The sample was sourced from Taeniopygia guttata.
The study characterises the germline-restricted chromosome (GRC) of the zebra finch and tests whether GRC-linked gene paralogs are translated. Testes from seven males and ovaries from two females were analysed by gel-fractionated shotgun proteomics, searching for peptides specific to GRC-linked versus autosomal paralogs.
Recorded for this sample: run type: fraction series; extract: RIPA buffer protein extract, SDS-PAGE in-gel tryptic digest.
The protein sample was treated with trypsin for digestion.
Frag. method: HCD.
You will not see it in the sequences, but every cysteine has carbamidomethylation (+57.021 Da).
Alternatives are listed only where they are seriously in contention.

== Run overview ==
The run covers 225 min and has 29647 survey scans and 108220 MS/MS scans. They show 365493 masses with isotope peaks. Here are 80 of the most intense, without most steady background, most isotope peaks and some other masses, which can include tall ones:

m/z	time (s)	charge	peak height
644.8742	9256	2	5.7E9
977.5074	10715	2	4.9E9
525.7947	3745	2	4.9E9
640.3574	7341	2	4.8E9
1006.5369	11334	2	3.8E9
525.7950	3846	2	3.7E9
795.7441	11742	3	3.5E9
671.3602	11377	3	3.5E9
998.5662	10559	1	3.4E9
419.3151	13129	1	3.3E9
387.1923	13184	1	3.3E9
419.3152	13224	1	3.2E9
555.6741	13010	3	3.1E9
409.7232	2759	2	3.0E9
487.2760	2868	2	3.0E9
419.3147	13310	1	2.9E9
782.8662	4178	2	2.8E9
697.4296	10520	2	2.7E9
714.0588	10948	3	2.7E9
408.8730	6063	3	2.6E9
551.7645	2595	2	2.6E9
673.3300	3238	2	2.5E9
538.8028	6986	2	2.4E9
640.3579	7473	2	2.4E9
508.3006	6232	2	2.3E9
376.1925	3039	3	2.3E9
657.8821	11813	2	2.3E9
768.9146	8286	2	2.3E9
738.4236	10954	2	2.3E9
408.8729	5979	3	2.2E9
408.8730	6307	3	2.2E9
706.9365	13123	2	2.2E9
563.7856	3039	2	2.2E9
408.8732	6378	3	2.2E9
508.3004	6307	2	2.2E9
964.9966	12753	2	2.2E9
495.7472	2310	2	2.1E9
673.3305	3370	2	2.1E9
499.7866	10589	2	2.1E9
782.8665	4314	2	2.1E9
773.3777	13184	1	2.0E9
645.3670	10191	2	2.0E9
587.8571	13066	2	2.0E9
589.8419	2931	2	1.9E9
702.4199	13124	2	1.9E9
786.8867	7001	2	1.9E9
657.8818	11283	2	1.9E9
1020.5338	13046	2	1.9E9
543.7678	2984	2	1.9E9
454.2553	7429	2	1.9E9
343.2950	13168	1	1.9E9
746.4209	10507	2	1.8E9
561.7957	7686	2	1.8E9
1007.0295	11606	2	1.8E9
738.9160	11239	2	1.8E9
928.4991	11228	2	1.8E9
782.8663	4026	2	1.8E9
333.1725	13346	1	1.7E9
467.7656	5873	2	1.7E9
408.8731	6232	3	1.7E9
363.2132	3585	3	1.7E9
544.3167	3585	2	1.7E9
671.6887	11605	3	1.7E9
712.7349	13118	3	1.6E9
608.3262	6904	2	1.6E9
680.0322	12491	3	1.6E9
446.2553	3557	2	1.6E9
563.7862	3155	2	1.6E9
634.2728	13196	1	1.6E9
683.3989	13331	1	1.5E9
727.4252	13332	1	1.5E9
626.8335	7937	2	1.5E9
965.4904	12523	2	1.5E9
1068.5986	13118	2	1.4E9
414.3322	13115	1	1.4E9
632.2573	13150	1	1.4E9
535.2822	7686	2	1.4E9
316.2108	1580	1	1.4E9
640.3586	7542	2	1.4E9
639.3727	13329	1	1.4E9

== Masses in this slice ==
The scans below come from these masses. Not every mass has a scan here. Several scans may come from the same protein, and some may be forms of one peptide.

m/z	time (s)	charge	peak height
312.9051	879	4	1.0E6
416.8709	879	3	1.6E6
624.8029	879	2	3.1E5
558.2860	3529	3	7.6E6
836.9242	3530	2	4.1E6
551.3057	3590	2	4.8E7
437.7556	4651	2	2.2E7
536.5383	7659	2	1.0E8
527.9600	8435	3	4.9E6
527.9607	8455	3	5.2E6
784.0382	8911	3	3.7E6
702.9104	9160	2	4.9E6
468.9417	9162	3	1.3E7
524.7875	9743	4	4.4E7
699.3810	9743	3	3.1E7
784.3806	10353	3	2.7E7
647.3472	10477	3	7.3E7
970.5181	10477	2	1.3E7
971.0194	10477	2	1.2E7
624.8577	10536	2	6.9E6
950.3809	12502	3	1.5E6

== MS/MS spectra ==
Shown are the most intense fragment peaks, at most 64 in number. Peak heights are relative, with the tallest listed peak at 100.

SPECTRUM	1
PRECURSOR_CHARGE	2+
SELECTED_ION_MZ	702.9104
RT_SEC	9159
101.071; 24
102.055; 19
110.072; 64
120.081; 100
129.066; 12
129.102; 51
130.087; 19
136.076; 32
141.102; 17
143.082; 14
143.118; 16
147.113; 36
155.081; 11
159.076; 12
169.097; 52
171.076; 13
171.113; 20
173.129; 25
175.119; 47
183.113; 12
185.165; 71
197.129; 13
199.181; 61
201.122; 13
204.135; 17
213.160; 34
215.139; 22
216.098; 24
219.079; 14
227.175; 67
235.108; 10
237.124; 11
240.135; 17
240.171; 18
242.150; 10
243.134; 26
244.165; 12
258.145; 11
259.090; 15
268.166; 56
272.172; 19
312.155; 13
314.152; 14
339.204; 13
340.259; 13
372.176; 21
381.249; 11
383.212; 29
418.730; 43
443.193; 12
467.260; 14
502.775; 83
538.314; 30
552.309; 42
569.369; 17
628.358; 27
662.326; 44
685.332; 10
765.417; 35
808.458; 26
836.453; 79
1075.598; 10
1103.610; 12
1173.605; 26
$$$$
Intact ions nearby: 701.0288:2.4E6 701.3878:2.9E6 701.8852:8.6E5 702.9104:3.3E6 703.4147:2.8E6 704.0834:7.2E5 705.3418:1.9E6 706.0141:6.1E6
Fragment annotation:
110.072: imm H
120.081: imm F
171.113: y2-18
240.135: internal APA
268.166: internal PAV
339.204: internal APAV
381.249: internal PAVL
383.212: b6^2+
418.730: b7^2+
467.260: b8^2+
502.775: b9^2+
552.309: b10^2+
569.369: y6
628.358: b5
765.417: b6
808.458: a7
836.453: b7
1103.610: b10
Ranking: {"RNPFLHAPAVLGL": 0.99}

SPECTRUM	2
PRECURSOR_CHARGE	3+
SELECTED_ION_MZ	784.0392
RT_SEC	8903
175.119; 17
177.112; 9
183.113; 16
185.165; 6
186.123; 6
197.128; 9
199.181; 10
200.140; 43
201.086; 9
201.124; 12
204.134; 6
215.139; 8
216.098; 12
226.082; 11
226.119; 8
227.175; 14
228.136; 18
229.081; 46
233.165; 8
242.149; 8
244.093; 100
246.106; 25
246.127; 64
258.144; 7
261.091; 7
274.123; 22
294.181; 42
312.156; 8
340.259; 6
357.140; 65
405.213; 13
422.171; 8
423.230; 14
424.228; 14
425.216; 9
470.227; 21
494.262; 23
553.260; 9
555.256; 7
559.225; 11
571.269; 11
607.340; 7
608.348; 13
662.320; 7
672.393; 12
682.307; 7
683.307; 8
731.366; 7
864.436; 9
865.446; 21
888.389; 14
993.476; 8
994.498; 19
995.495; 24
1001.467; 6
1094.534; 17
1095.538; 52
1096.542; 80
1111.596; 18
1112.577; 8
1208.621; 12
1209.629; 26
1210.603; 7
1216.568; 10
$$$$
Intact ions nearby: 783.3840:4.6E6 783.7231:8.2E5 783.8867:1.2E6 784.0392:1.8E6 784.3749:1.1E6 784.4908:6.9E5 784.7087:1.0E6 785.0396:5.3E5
Fragment annotation:
246.127: a2
258.144: y2-18
274.123: b2
672.393: y6
864.436: y15-18^2+
888.389: b15^2+
1095.538: y19^2+
1111.596: y10
Ranking: {"CIMEAEFDDKPDNLPSLVEK": 0.50}

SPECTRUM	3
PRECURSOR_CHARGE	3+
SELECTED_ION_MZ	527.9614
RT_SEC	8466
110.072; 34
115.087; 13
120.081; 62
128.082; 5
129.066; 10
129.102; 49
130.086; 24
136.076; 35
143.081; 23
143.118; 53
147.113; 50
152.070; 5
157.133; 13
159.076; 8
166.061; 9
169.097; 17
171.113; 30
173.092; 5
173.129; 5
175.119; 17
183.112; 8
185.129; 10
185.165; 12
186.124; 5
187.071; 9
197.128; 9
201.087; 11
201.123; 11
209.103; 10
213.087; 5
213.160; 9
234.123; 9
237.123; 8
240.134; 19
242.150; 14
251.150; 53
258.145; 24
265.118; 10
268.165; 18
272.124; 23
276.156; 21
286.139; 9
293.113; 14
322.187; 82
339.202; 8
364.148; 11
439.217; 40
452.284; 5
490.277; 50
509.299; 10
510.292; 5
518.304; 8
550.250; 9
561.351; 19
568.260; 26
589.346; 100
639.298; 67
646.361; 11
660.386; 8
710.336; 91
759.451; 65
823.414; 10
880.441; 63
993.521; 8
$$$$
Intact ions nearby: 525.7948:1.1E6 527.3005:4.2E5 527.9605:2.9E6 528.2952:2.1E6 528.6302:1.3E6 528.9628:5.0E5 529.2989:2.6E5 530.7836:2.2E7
Fragment annotation:
110.072: imm H
115.087: internal AA-28
129.102: y1-18
130.086: y1-17
136.076: imm Y
143.081: internal AA
143.118: internal AV-28
147.113: y1
157.133: internal LA-28
169.097: internal AP
171.113: internal AV
173.092: internal AE-28
185.129: internal LA
185.165: internal VL-28
201.087: internal AE
209.103: internal HA
213.160: internal VL
240.134: internal APA
242.150: internal GLA
251.150: b2
258.145: y2-18
265.118: internal EY-28
268.165: internal PAV
272.124: internal AAE
276.156: y2
293.113: internal EY
322.187: b3
339.202: internal APAV
364.148: internal AEY
439.217: y3
490.277: b5
550.250: y4-18
561.351: a6
568.260: y4
589.346: b6
639.298: y5
710.336: y6
759.451: b8
823.414: y7
880.441: y8
993.521: y9
Ranking: {"LHAPAVLGLAAEYEK": 0.99}

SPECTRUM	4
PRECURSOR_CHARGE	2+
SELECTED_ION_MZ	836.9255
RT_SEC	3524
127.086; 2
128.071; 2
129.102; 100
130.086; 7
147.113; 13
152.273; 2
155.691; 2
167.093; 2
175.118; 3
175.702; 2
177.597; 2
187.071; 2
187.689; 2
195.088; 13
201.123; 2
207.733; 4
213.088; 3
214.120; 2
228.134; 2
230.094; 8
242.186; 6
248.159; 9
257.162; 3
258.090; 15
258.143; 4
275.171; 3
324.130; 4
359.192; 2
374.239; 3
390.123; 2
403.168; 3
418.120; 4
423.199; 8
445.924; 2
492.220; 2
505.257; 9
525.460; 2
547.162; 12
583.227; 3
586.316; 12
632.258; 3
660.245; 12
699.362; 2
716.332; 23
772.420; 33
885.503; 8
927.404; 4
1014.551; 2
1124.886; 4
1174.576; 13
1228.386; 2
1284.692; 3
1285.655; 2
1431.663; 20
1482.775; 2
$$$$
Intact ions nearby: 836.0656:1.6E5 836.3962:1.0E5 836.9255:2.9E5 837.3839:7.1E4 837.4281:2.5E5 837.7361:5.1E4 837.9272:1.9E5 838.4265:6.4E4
Fragment annotation:
129.102: y1-18
130.086: y1-17
147.113: y1
242.186: b2
248.159: y2
359.192: y3-17
403.168: internal CEL
418.120: internal PCC
505.257: y4
547.162: internal PCCE
586.316: y5-18
660.245: internal PCCEL
716.332: y12^2+
772.420: y7
885.503: y8
1014.551: y9
1174.576: y10
1431.663: y12
Ranking: {"LKPCCELPAVEQTK": 0.99}

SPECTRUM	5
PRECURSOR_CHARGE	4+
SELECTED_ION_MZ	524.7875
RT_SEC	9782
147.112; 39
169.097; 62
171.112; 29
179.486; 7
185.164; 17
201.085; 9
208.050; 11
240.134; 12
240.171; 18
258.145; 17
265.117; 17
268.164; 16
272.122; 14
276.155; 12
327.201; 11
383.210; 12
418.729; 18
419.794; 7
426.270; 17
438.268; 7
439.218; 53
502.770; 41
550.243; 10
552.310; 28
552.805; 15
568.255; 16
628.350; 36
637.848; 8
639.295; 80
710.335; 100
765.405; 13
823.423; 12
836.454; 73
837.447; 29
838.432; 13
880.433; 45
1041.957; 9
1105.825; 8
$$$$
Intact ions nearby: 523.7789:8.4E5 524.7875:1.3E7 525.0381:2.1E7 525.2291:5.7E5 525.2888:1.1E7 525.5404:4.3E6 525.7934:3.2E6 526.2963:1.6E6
Against scan 3, the neutral mass is about 514.26 Da heavier. Shared peaks include that scan's y1, y2, y3, y4, y5, y6, y7 and y8. Moved by the same mass: scan 3's b2 to 765.405 (b6 here), b3 to 836.454 (b7 here).
Fragment annotation:
147.112: y1
169.097: internal AP
171.112: internal AV
201.085: internal AE
240.134: internal APA
258.145: b4^2+
268.164: internal PAV
272.122: internal AAE
276.155: y2
383.210: b6^2+
418.729: b7^2+
438.268: internal PAVLG
439.218: y3
502.770: b9^2+
550.243: y4-18
552.310: b10^2+
568.255: y4
628.350: b5
639.295: y5
710.335: y6
765.405: b6
823.423: y7
836.454: b7
880.433: y8
Ranking: {"RNPFLHAPAVLGLAAEYEK": 0.99}

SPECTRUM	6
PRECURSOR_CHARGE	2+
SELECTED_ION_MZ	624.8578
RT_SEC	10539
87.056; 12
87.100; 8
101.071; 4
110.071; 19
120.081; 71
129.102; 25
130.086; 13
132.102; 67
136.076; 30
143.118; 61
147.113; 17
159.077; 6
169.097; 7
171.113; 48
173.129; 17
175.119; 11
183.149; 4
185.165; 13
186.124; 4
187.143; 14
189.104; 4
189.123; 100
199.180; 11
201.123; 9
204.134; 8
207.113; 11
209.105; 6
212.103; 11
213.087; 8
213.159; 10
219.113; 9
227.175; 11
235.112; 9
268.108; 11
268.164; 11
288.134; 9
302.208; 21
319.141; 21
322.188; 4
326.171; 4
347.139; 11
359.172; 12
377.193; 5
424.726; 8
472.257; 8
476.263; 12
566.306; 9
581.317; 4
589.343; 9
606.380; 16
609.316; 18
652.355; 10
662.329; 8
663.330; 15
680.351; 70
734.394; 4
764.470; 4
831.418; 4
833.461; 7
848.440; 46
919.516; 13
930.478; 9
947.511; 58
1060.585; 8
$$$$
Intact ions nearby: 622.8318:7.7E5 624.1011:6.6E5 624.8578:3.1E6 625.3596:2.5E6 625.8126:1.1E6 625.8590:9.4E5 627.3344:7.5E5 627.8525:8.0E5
Compared with scan 1, this peptide measures about 156.11 Da lighter. Shifted by that mass, divided by the ion's charge: that scan's b5 to 472.257 (b4 here), b6 to 609.316 (b5 here), b7 to 680.351 (b6 here), b9^2+ to 424.726 (b8^2+ here), b10 to 947.511 (b9 here).
Fragment annotation:
87.056: a1
110.071: imm H
120.081: imm F
132.102: y1
169.097: internal AP
171.113: y2-18
185.165: internal VL-28
189.123: y2
209.105: internal HA
212.103: b2
213.159: internal VL
268.164: internal PAV
302.208: y3
322.188: internal LHA
359.172: b3
377.193: internal HAPA
424.726: b8^2+
472.257: b4
566.306: internal PFLHA
581.317: a5
609.316: b5
652.355: a6
663.330: b6-17
680.351: b6
831.418: b8-17
848.440: b8
919.516: a9
930.478: b9-17
947.511: b9
1060.585: b10
Ranking: {"NPFLHAPAVLGL": 0.99}

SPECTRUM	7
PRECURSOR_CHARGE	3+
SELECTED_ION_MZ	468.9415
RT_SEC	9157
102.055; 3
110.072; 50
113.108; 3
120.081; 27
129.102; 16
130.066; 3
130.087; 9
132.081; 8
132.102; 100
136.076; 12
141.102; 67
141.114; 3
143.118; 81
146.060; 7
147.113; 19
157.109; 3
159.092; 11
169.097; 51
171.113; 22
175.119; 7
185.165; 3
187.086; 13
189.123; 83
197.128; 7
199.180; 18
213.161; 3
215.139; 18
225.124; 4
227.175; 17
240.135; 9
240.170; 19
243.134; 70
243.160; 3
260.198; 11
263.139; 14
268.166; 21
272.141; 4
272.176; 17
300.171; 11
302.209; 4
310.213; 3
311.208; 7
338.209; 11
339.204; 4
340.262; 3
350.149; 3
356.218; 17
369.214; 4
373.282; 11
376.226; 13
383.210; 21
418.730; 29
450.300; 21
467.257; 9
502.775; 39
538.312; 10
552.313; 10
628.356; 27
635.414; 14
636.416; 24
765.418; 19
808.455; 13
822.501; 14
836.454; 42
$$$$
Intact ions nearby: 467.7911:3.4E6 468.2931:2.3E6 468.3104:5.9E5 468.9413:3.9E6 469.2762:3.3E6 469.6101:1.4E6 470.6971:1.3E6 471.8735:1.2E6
Same neutral mass as scan 1, at another charge and at about the same time. Recurring here: that scan's b5, b6, b6^2+, b7, b7^2+, b8^2+, b9^2+ and b10^2+.
Fragment annotation:
110.072: imm H
120.081: imm F
132.102: y1
171.113: y2-18
189.123: y2
240.135: internal APA
243.160: a2
268.166: internal PAV
302.209: y3
339.204: internal APAV
383.210: b6^2+
418.730: b7^2+
467.257: b8^2+
502.775: b9^2+
552.313: b10^2+
628.356: b5
765.418: b6
808.455: a7
836.454: b7
Ranking: {"RNPFLHAPAVLGL": 0.99}

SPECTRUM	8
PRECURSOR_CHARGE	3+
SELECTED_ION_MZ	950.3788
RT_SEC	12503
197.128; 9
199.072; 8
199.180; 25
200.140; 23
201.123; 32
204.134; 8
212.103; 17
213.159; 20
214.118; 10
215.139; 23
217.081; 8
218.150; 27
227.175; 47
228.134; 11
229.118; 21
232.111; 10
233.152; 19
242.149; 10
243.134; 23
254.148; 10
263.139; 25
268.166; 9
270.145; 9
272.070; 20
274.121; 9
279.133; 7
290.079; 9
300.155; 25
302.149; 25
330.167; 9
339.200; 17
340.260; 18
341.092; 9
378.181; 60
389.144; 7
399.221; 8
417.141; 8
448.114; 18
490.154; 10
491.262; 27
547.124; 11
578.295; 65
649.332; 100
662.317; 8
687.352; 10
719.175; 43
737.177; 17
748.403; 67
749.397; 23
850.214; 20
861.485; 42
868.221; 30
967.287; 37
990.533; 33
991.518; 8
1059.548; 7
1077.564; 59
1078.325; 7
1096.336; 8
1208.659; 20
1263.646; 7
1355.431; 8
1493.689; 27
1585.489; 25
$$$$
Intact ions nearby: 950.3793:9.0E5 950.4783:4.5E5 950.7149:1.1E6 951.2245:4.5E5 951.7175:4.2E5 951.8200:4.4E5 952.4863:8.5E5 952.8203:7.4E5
Fragment annotation:
199.072: internal SE-18
200.140: y2-18
201.123: y2-17
213.159: internal LV
215.139: internal EL-28
217.081: internal SE
218.150: y2
229.118: internal VE
243.134: internal EL
272.070: b2-18
274.121: internal LC
290.079: b2
330.167: internal SEL
378.181: y3
389.144: internal DWS
417.141: internal DDW
448.114: internal CDGD
491.262: y4
547.124: b4-18
578.295: y5
649.332: y6
719.175: b6-18
737.177: b6
748.403: y7
850.214: b7-18
861.485: y8
868.221: b7
967.287: b8
990.533: y9
1059.548: y10-18
1077.564: y10
1078.325: b9-18
1096.336: b9
1263.646: y11
1355.431: b11
1493.689: y13
1585.489: b13
Ranking: {"ECCDGDMVECVDDWSELVASLCAK at M+1": 0.99}

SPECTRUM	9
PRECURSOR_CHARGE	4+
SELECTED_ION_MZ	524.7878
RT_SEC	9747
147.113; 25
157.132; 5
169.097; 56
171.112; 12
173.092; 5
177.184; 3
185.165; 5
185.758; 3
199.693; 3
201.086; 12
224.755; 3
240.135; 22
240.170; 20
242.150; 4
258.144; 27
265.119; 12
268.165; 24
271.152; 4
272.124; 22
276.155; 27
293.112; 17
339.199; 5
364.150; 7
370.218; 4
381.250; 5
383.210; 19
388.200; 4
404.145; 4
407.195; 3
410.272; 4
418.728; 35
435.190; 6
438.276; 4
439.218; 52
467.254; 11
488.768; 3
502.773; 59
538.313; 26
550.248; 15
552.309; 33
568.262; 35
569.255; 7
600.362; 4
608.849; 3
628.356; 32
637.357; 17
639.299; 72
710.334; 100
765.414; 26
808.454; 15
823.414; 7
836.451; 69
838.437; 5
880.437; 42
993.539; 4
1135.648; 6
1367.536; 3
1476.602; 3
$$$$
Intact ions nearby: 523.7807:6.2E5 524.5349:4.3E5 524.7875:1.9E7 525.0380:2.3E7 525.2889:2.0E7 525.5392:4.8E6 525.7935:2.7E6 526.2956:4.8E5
The same precursor as scan 5. Shared peaks include scan 5's y1, y2, y3, y4, y5, y6, y7 and y8.
Fragment annotation:
147.113: y1
169.097: internal AP
171.112: internal AV
173.092: internal AE-28
201.086: internal AE
240.135: internal APA
242.150: internal GLA
258.144: b4^2+
265.119: internal EY-28
268.165: internal PAV
271.152: b2
272.124: internal AAE
276.155: y2
293.112: internal EY
364.150: internal AEY
381.250: internal PAVL
383.210: b6^2+
418.728: b7^2+
435.190: internal AAEY
439.218: y3
467.254: b8^2+
502.773: b9^2+
550.248: y4-18
552.309: b10^2+
568.262: y4
600.362: a5
608.849: b11^2+
628.356: b5
637.357: b12^2+
639.299: y5
710.334: y6
765.414: b6
808.454: a7
823.414: y7
836.451: b7
880.437: y8
Ranking: {"RNPFLHAPAVLGLAAEYEK": 0.99}

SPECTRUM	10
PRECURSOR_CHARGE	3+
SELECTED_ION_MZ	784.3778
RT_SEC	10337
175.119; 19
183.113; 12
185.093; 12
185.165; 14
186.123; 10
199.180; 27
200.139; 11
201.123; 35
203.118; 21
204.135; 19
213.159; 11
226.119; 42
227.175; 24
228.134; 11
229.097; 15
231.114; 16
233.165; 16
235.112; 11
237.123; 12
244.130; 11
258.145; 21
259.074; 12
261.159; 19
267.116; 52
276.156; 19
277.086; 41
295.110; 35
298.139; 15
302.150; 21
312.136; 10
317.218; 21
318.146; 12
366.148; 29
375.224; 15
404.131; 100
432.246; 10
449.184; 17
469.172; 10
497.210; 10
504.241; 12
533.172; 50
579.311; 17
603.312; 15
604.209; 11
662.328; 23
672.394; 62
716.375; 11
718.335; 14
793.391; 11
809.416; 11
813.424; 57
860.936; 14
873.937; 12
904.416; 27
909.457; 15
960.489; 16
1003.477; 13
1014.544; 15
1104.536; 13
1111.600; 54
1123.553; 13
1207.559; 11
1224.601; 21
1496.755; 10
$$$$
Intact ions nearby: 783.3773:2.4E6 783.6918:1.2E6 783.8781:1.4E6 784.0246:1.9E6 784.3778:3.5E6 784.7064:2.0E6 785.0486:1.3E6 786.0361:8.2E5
Fragment annotation:
258.145: y2-18
276.156: y2
375.224: y3
672.394: y6
1014.544: y9
1111.600: y10
Ranking: {"CIMEAEFDDKPDNLPSLVEK at M+1": 0.85}

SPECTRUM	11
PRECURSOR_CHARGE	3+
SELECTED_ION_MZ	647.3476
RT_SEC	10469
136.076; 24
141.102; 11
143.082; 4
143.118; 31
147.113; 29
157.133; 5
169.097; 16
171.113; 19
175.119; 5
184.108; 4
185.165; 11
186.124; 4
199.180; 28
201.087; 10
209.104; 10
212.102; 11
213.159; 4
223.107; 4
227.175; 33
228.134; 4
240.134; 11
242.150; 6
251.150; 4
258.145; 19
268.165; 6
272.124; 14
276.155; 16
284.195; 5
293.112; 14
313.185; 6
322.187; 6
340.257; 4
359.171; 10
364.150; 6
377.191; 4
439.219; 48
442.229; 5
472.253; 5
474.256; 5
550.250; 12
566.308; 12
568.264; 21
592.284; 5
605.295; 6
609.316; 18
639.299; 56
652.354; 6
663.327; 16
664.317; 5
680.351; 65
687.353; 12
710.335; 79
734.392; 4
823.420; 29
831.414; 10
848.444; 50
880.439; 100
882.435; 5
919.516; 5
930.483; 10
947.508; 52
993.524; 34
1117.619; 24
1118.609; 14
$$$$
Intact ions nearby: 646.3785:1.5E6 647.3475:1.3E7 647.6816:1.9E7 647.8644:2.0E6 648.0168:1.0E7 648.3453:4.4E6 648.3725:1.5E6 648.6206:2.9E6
Compared with scan 5, this peptide measures about 156.10 Da lighter. The peaks in common include that scan's y1, y2, y3, y4, y5, y6, y7 and y8. Shifted by that mass, divided by the ion's charge: that scan's b5 to 472.253 (b4 here), b6 to 609.316 (b5 here), b7 to 680.351 (b6 here), b10^2+ to 474.256 (b9^2+ here).
Fragment annotation:
136.076: imm Y
141.102: internal AP-28
143.082: internal AA
143.118: internal AV-28
147.113: y1
169.097: internal AP
171.113: internal AV
184.108: a2
185.165: internal VL-28
201.087: internal AE
209.104: internal HA
212.102: b2
213.159: internal VL
240.134: internal APA
242.150: internal GLA
251.150: internal LH
258.145: y2-18
268.165: internal PAV
272.124: internal AAE
276.155: y2
284.195: internal AVL
293.112: internal EY
313.185: internal GLAA
322.187: internal LHA
359.171: b3
364.150: internal AEY
377.191: internal HAPA
439.219: y3
472.253: b4
474.256: b9^2+
550.250: y4-18
566.308: internal PFLHA
568.264: y4
592.284: b5-17
609.316: b5
639.299: y5
652.354: a6
663.327: b6-17
680.351: b6
710.335: y6
823.420: y7
831.414: b8-17
848.444: b8
880.439: y8
919.516: a9
930.483: b9-17
947.508: b9
993.524: y9
1117.619: b11
Ranking: {"NPFLHAPAVLGLAAEYEK": 0.99}

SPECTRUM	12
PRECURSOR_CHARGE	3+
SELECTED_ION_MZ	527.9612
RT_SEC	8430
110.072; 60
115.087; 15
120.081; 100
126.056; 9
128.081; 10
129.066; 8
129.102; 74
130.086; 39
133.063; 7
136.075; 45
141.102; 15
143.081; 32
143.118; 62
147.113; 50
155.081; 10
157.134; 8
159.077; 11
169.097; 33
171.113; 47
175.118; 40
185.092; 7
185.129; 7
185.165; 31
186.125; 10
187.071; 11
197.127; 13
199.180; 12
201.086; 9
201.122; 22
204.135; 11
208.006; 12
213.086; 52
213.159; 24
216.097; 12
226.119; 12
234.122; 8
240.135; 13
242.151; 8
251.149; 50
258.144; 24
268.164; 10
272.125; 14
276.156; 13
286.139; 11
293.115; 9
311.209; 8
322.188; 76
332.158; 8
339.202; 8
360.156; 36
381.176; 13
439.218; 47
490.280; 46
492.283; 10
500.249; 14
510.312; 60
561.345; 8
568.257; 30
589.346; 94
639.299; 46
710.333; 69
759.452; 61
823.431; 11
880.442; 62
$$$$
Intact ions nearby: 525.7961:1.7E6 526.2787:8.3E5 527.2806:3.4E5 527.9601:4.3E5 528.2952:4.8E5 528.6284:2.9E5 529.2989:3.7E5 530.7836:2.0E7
Same precursor as scan 3. Shared peaks include scan 3's b8, y1, y2, y3, y4, y5, y6 and y8.
Fragment annotation:
110.072: imm H
115.087: internal AA-28
129.102: y1-18
130.086: y1-17
136.075: imm Y
141.102: internal AP-28
143.081: internal AA
143.118: internal AV-28
147.113: y1
157.134: internal LA-28
169.097: internal AP
171.113: internal AV
185.129: internal LA
185.165: internal VL-28
201.086: internal AE
201.122: b4-18^2+
213.159: internal VL
240.135: internal APA
242.151: internal GLA
251.149: b2
258.144: y2-18
268.164: internal PAV
272.125: internal AAE
276.156: y2
293.115: internal EY
322.188: b3
339.202: internal APAV
439.218: y3
490.280: b5
568.257: y4
589.346: b6
639.299: y5
710.333: y6
759.452: b8
880.442: y8
Ranking: {"LHAPAVLGLAAEYEK": 0.99}

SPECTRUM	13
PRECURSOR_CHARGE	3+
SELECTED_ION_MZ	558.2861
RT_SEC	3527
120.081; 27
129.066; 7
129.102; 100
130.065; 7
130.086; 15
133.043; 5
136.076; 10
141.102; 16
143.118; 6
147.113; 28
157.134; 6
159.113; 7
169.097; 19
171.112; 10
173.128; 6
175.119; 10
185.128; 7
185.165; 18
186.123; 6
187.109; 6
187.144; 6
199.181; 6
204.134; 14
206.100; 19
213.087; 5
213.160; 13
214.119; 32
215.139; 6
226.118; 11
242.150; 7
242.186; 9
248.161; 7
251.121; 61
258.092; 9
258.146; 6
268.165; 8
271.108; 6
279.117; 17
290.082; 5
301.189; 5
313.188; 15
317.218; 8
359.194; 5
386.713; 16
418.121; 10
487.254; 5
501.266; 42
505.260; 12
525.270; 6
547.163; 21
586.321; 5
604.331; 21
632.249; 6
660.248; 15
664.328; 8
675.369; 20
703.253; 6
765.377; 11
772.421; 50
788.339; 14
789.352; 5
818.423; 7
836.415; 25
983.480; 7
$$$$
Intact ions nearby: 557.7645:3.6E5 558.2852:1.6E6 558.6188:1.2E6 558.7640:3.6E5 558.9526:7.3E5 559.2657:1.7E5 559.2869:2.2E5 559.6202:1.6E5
Same neutral mass as scan 4, in a different charge state and at about the same time. The peaks in common include scan 4's b2, y1, y2, y4 and y7.
Fragment annotation:
129.102: y1-18
130.086: y1-17
133.043: imm C(cam)
147.113: y1
242.186: b2
248.161: y2
268.165: internal PAV
359.194: y3-17
386.713: y7^2+
418.121: internal PCC
487.254: y4-18
505.260: y4
525.270: internal PAVEQ
547.163: internal PCCE
586.321: y5-18
604.331: y5
660.248: internal PCCEL
675.369: y6
772.421: y7
788.339: b6
Ranking: {"LKPCCELPAVEQTK": 0.99}

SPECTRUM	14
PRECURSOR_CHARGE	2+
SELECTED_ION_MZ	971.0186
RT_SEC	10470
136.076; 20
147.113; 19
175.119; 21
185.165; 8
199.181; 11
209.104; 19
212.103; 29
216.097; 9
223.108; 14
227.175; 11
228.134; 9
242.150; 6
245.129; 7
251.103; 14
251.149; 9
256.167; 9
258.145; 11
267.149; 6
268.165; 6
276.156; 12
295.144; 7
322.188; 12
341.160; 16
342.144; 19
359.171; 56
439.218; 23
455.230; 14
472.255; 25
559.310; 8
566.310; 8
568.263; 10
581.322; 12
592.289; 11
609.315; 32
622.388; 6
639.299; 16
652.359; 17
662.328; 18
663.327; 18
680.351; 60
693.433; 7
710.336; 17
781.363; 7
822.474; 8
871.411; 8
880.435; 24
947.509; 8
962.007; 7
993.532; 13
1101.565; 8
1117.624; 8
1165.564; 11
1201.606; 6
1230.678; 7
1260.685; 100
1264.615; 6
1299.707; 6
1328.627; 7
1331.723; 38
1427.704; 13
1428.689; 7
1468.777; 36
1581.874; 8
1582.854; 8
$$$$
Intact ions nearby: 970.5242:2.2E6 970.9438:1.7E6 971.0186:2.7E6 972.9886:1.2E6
Fragment annotation:
136.076: imm Y
147.113: y1
209.104: internal HA
212.103: b2
242.150: internal GLA
245.129: internal PF
251.149: internal LH
256.167: internal LAA
258.145: y2-18
268.165: internal PAV
276.156: y2
322.188: internal LHA
341.160: b3-18
342.144: b3-17
359.171: b3
439.218: y3
455.230: b4-17
472.255: b4
559.310: b11^2+
566.310: internal PFLHA
568.263: y4
581.322: a5
592.289: b5-17
609.315: b5
639.299: y5
652.359: a6
663.327: b6-17
680.351: b6
710.336: y6
880.435: y8
947.509: b9
962.007: precursor-17^2+
993.532: y9
1117.624: b11
1260.685: y12
1331.723: y13
1468.777: y14
1581.874: y15
Ranking: {"NPFLHAPAVLGLAAEYEK at M+1": 0.99}

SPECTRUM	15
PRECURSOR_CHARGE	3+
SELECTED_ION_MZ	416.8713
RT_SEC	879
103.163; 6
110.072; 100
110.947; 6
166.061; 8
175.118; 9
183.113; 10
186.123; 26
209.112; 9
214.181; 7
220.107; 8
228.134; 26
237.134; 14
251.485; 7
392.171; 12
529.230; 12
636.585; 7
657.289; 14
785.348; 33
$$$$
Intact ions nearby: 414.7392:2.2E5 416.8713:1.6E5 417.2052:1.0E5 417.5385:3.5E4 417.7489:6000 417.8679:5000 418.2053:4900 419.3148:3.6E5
Fragment annotation:
110.072: imm H
175.118: y1
228.134: b2
237.134: internal VH
392.171: y3
529.230: y4
657.289: y5
785.348: y6
Ranking: {"INVHQQHGCR": 0.98}

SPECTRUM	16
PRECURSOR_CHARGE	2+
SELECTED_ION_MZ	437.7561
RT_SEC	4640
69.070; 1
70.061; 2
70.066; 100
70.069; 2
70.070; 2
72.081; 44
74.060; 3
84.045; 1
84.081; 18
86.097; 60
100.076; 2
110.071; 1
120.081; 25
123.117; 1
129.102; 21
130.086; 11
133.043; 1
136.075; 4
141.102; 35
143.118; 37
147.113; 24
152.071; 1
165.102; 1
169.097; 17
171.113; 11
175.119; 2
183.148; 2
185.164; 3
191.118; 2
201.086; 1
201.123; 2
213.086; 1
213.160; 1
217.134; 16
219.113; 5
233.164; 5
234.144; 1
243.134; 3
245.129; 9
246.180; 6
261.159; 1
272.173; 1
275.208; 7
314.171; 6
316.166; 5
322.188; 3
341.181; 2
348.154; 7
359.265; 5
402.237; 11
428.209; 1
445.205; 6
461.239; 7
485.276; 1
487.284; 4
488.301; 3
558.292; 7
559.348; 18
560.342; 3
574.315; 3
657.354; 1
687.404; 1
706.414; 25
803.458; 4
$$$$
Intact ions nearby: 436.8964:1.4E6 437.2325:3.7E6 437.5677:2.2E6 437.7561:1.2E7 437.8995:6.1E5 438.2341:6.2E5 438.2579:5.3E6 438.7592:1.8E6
Fragment annotation:
70.066: imm P
72.081: imm V
84.045: imm E-18
84.081: imm K-17
86.097: imm L/I
120.081: imm F
129.102: y1-18
130.086: y1-17
141.102: a2
147.113: y1
169.097: b2
185.164: internal LV-28
191.118: internal FA-28
201.086: internal AE
213.160: internal LV
217.134: internal PF-28
219.113: internal FA
243.134: internal EL
245.129: internal PF
246.180: y2
314.171: internal AEL
316.166: b3
348.154: internal FAE
359.265: y3
402.237: y7^2+
445.205: internal PFAE
461.239: internal FAEL
558.292: internal PFAEL
559.348: y5
706.414: y6
803.458: y7
Ranking: {"APFAELVK": 0.99}

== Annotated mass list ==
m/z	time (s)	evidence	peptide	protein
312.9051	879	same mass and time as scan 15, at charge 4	INVHQQHGCR	Albumin (A0A674HGM4)
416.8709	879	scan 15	INVHQQHGCR	Albumin (A0A674HGM4)
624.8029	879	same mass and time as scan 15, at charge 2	INVHQQHGCR	Albumin (A0A674HGM4)
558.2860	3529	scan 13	LKPCCELPAVEQTK	Albumin (A0A674HGM4)
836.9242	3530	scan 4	LKPCCELPAVEQTK	Albumin (A0A674HGM4)
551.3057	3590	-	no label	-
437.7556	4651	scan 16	APFAELVK	Albumin (A0A674HGM4)
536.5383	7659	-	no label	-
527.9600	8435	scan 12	LHAPAVLGLAAEYEK	Albumin (A0A674HGM4)
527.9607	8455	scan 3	LHAPAVLGLAAEYEK	Albumin (A0A674HGM4)
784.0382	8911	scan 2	CIMEAEFDDKPDNLPSLVEK (only a guess)	Albumin (A0A674HGM4), if the peptide is right
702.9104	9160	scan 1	RNPFLHAPAVLGL	Albumin (A0A674HGM4)
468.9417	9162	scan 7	RNPFLHAPAVLGL	Albumin (A0A674HGM4)
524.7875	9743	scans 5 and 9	RNPFLHAPAVLGLAAEYEK	Albumin (A0A674HGM4)
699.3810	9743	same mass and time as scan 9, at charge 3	RNPFLHAPAVLGLAAEYEK	Albumin (A0A674HGM4)
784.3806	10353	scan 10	CIMEAEFDDKPDNLPSLVEK at M+1	Albumin (A0A674HGM4)
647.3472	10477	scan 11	NPFLHAPAVLGLAAEYEK	Albumin (A0A674HGM4)
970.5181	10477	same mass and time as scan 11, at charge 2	NPFLHAPAVLGLAAEYEK	Albumin (A0A674HGM4)
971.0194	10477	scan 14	NPFLHAPAVLGLAAEYEK at M+1	Albumin (A0A674HGM4)
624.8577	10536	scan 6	NPFLHAPAVLGL	Albumin (A0A674HGM4)
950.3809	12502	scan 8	ECCDGDMVECVDDWSELVASLCAK at M+1	Albumin (A0A674HGM4)

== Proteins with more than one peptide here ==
- Scans 1, 3, 4, 5, 6, 7, 8, 9, 10, 11, 12, 13, 14, 15 and 16: 10 peptides of Albumin (LOC751979, A0A674HGM4). These scans cover residues 173-191, 220-229, 254-261, 272-295 and 303-336 of its 615 residues. Scan 2 may belong here too.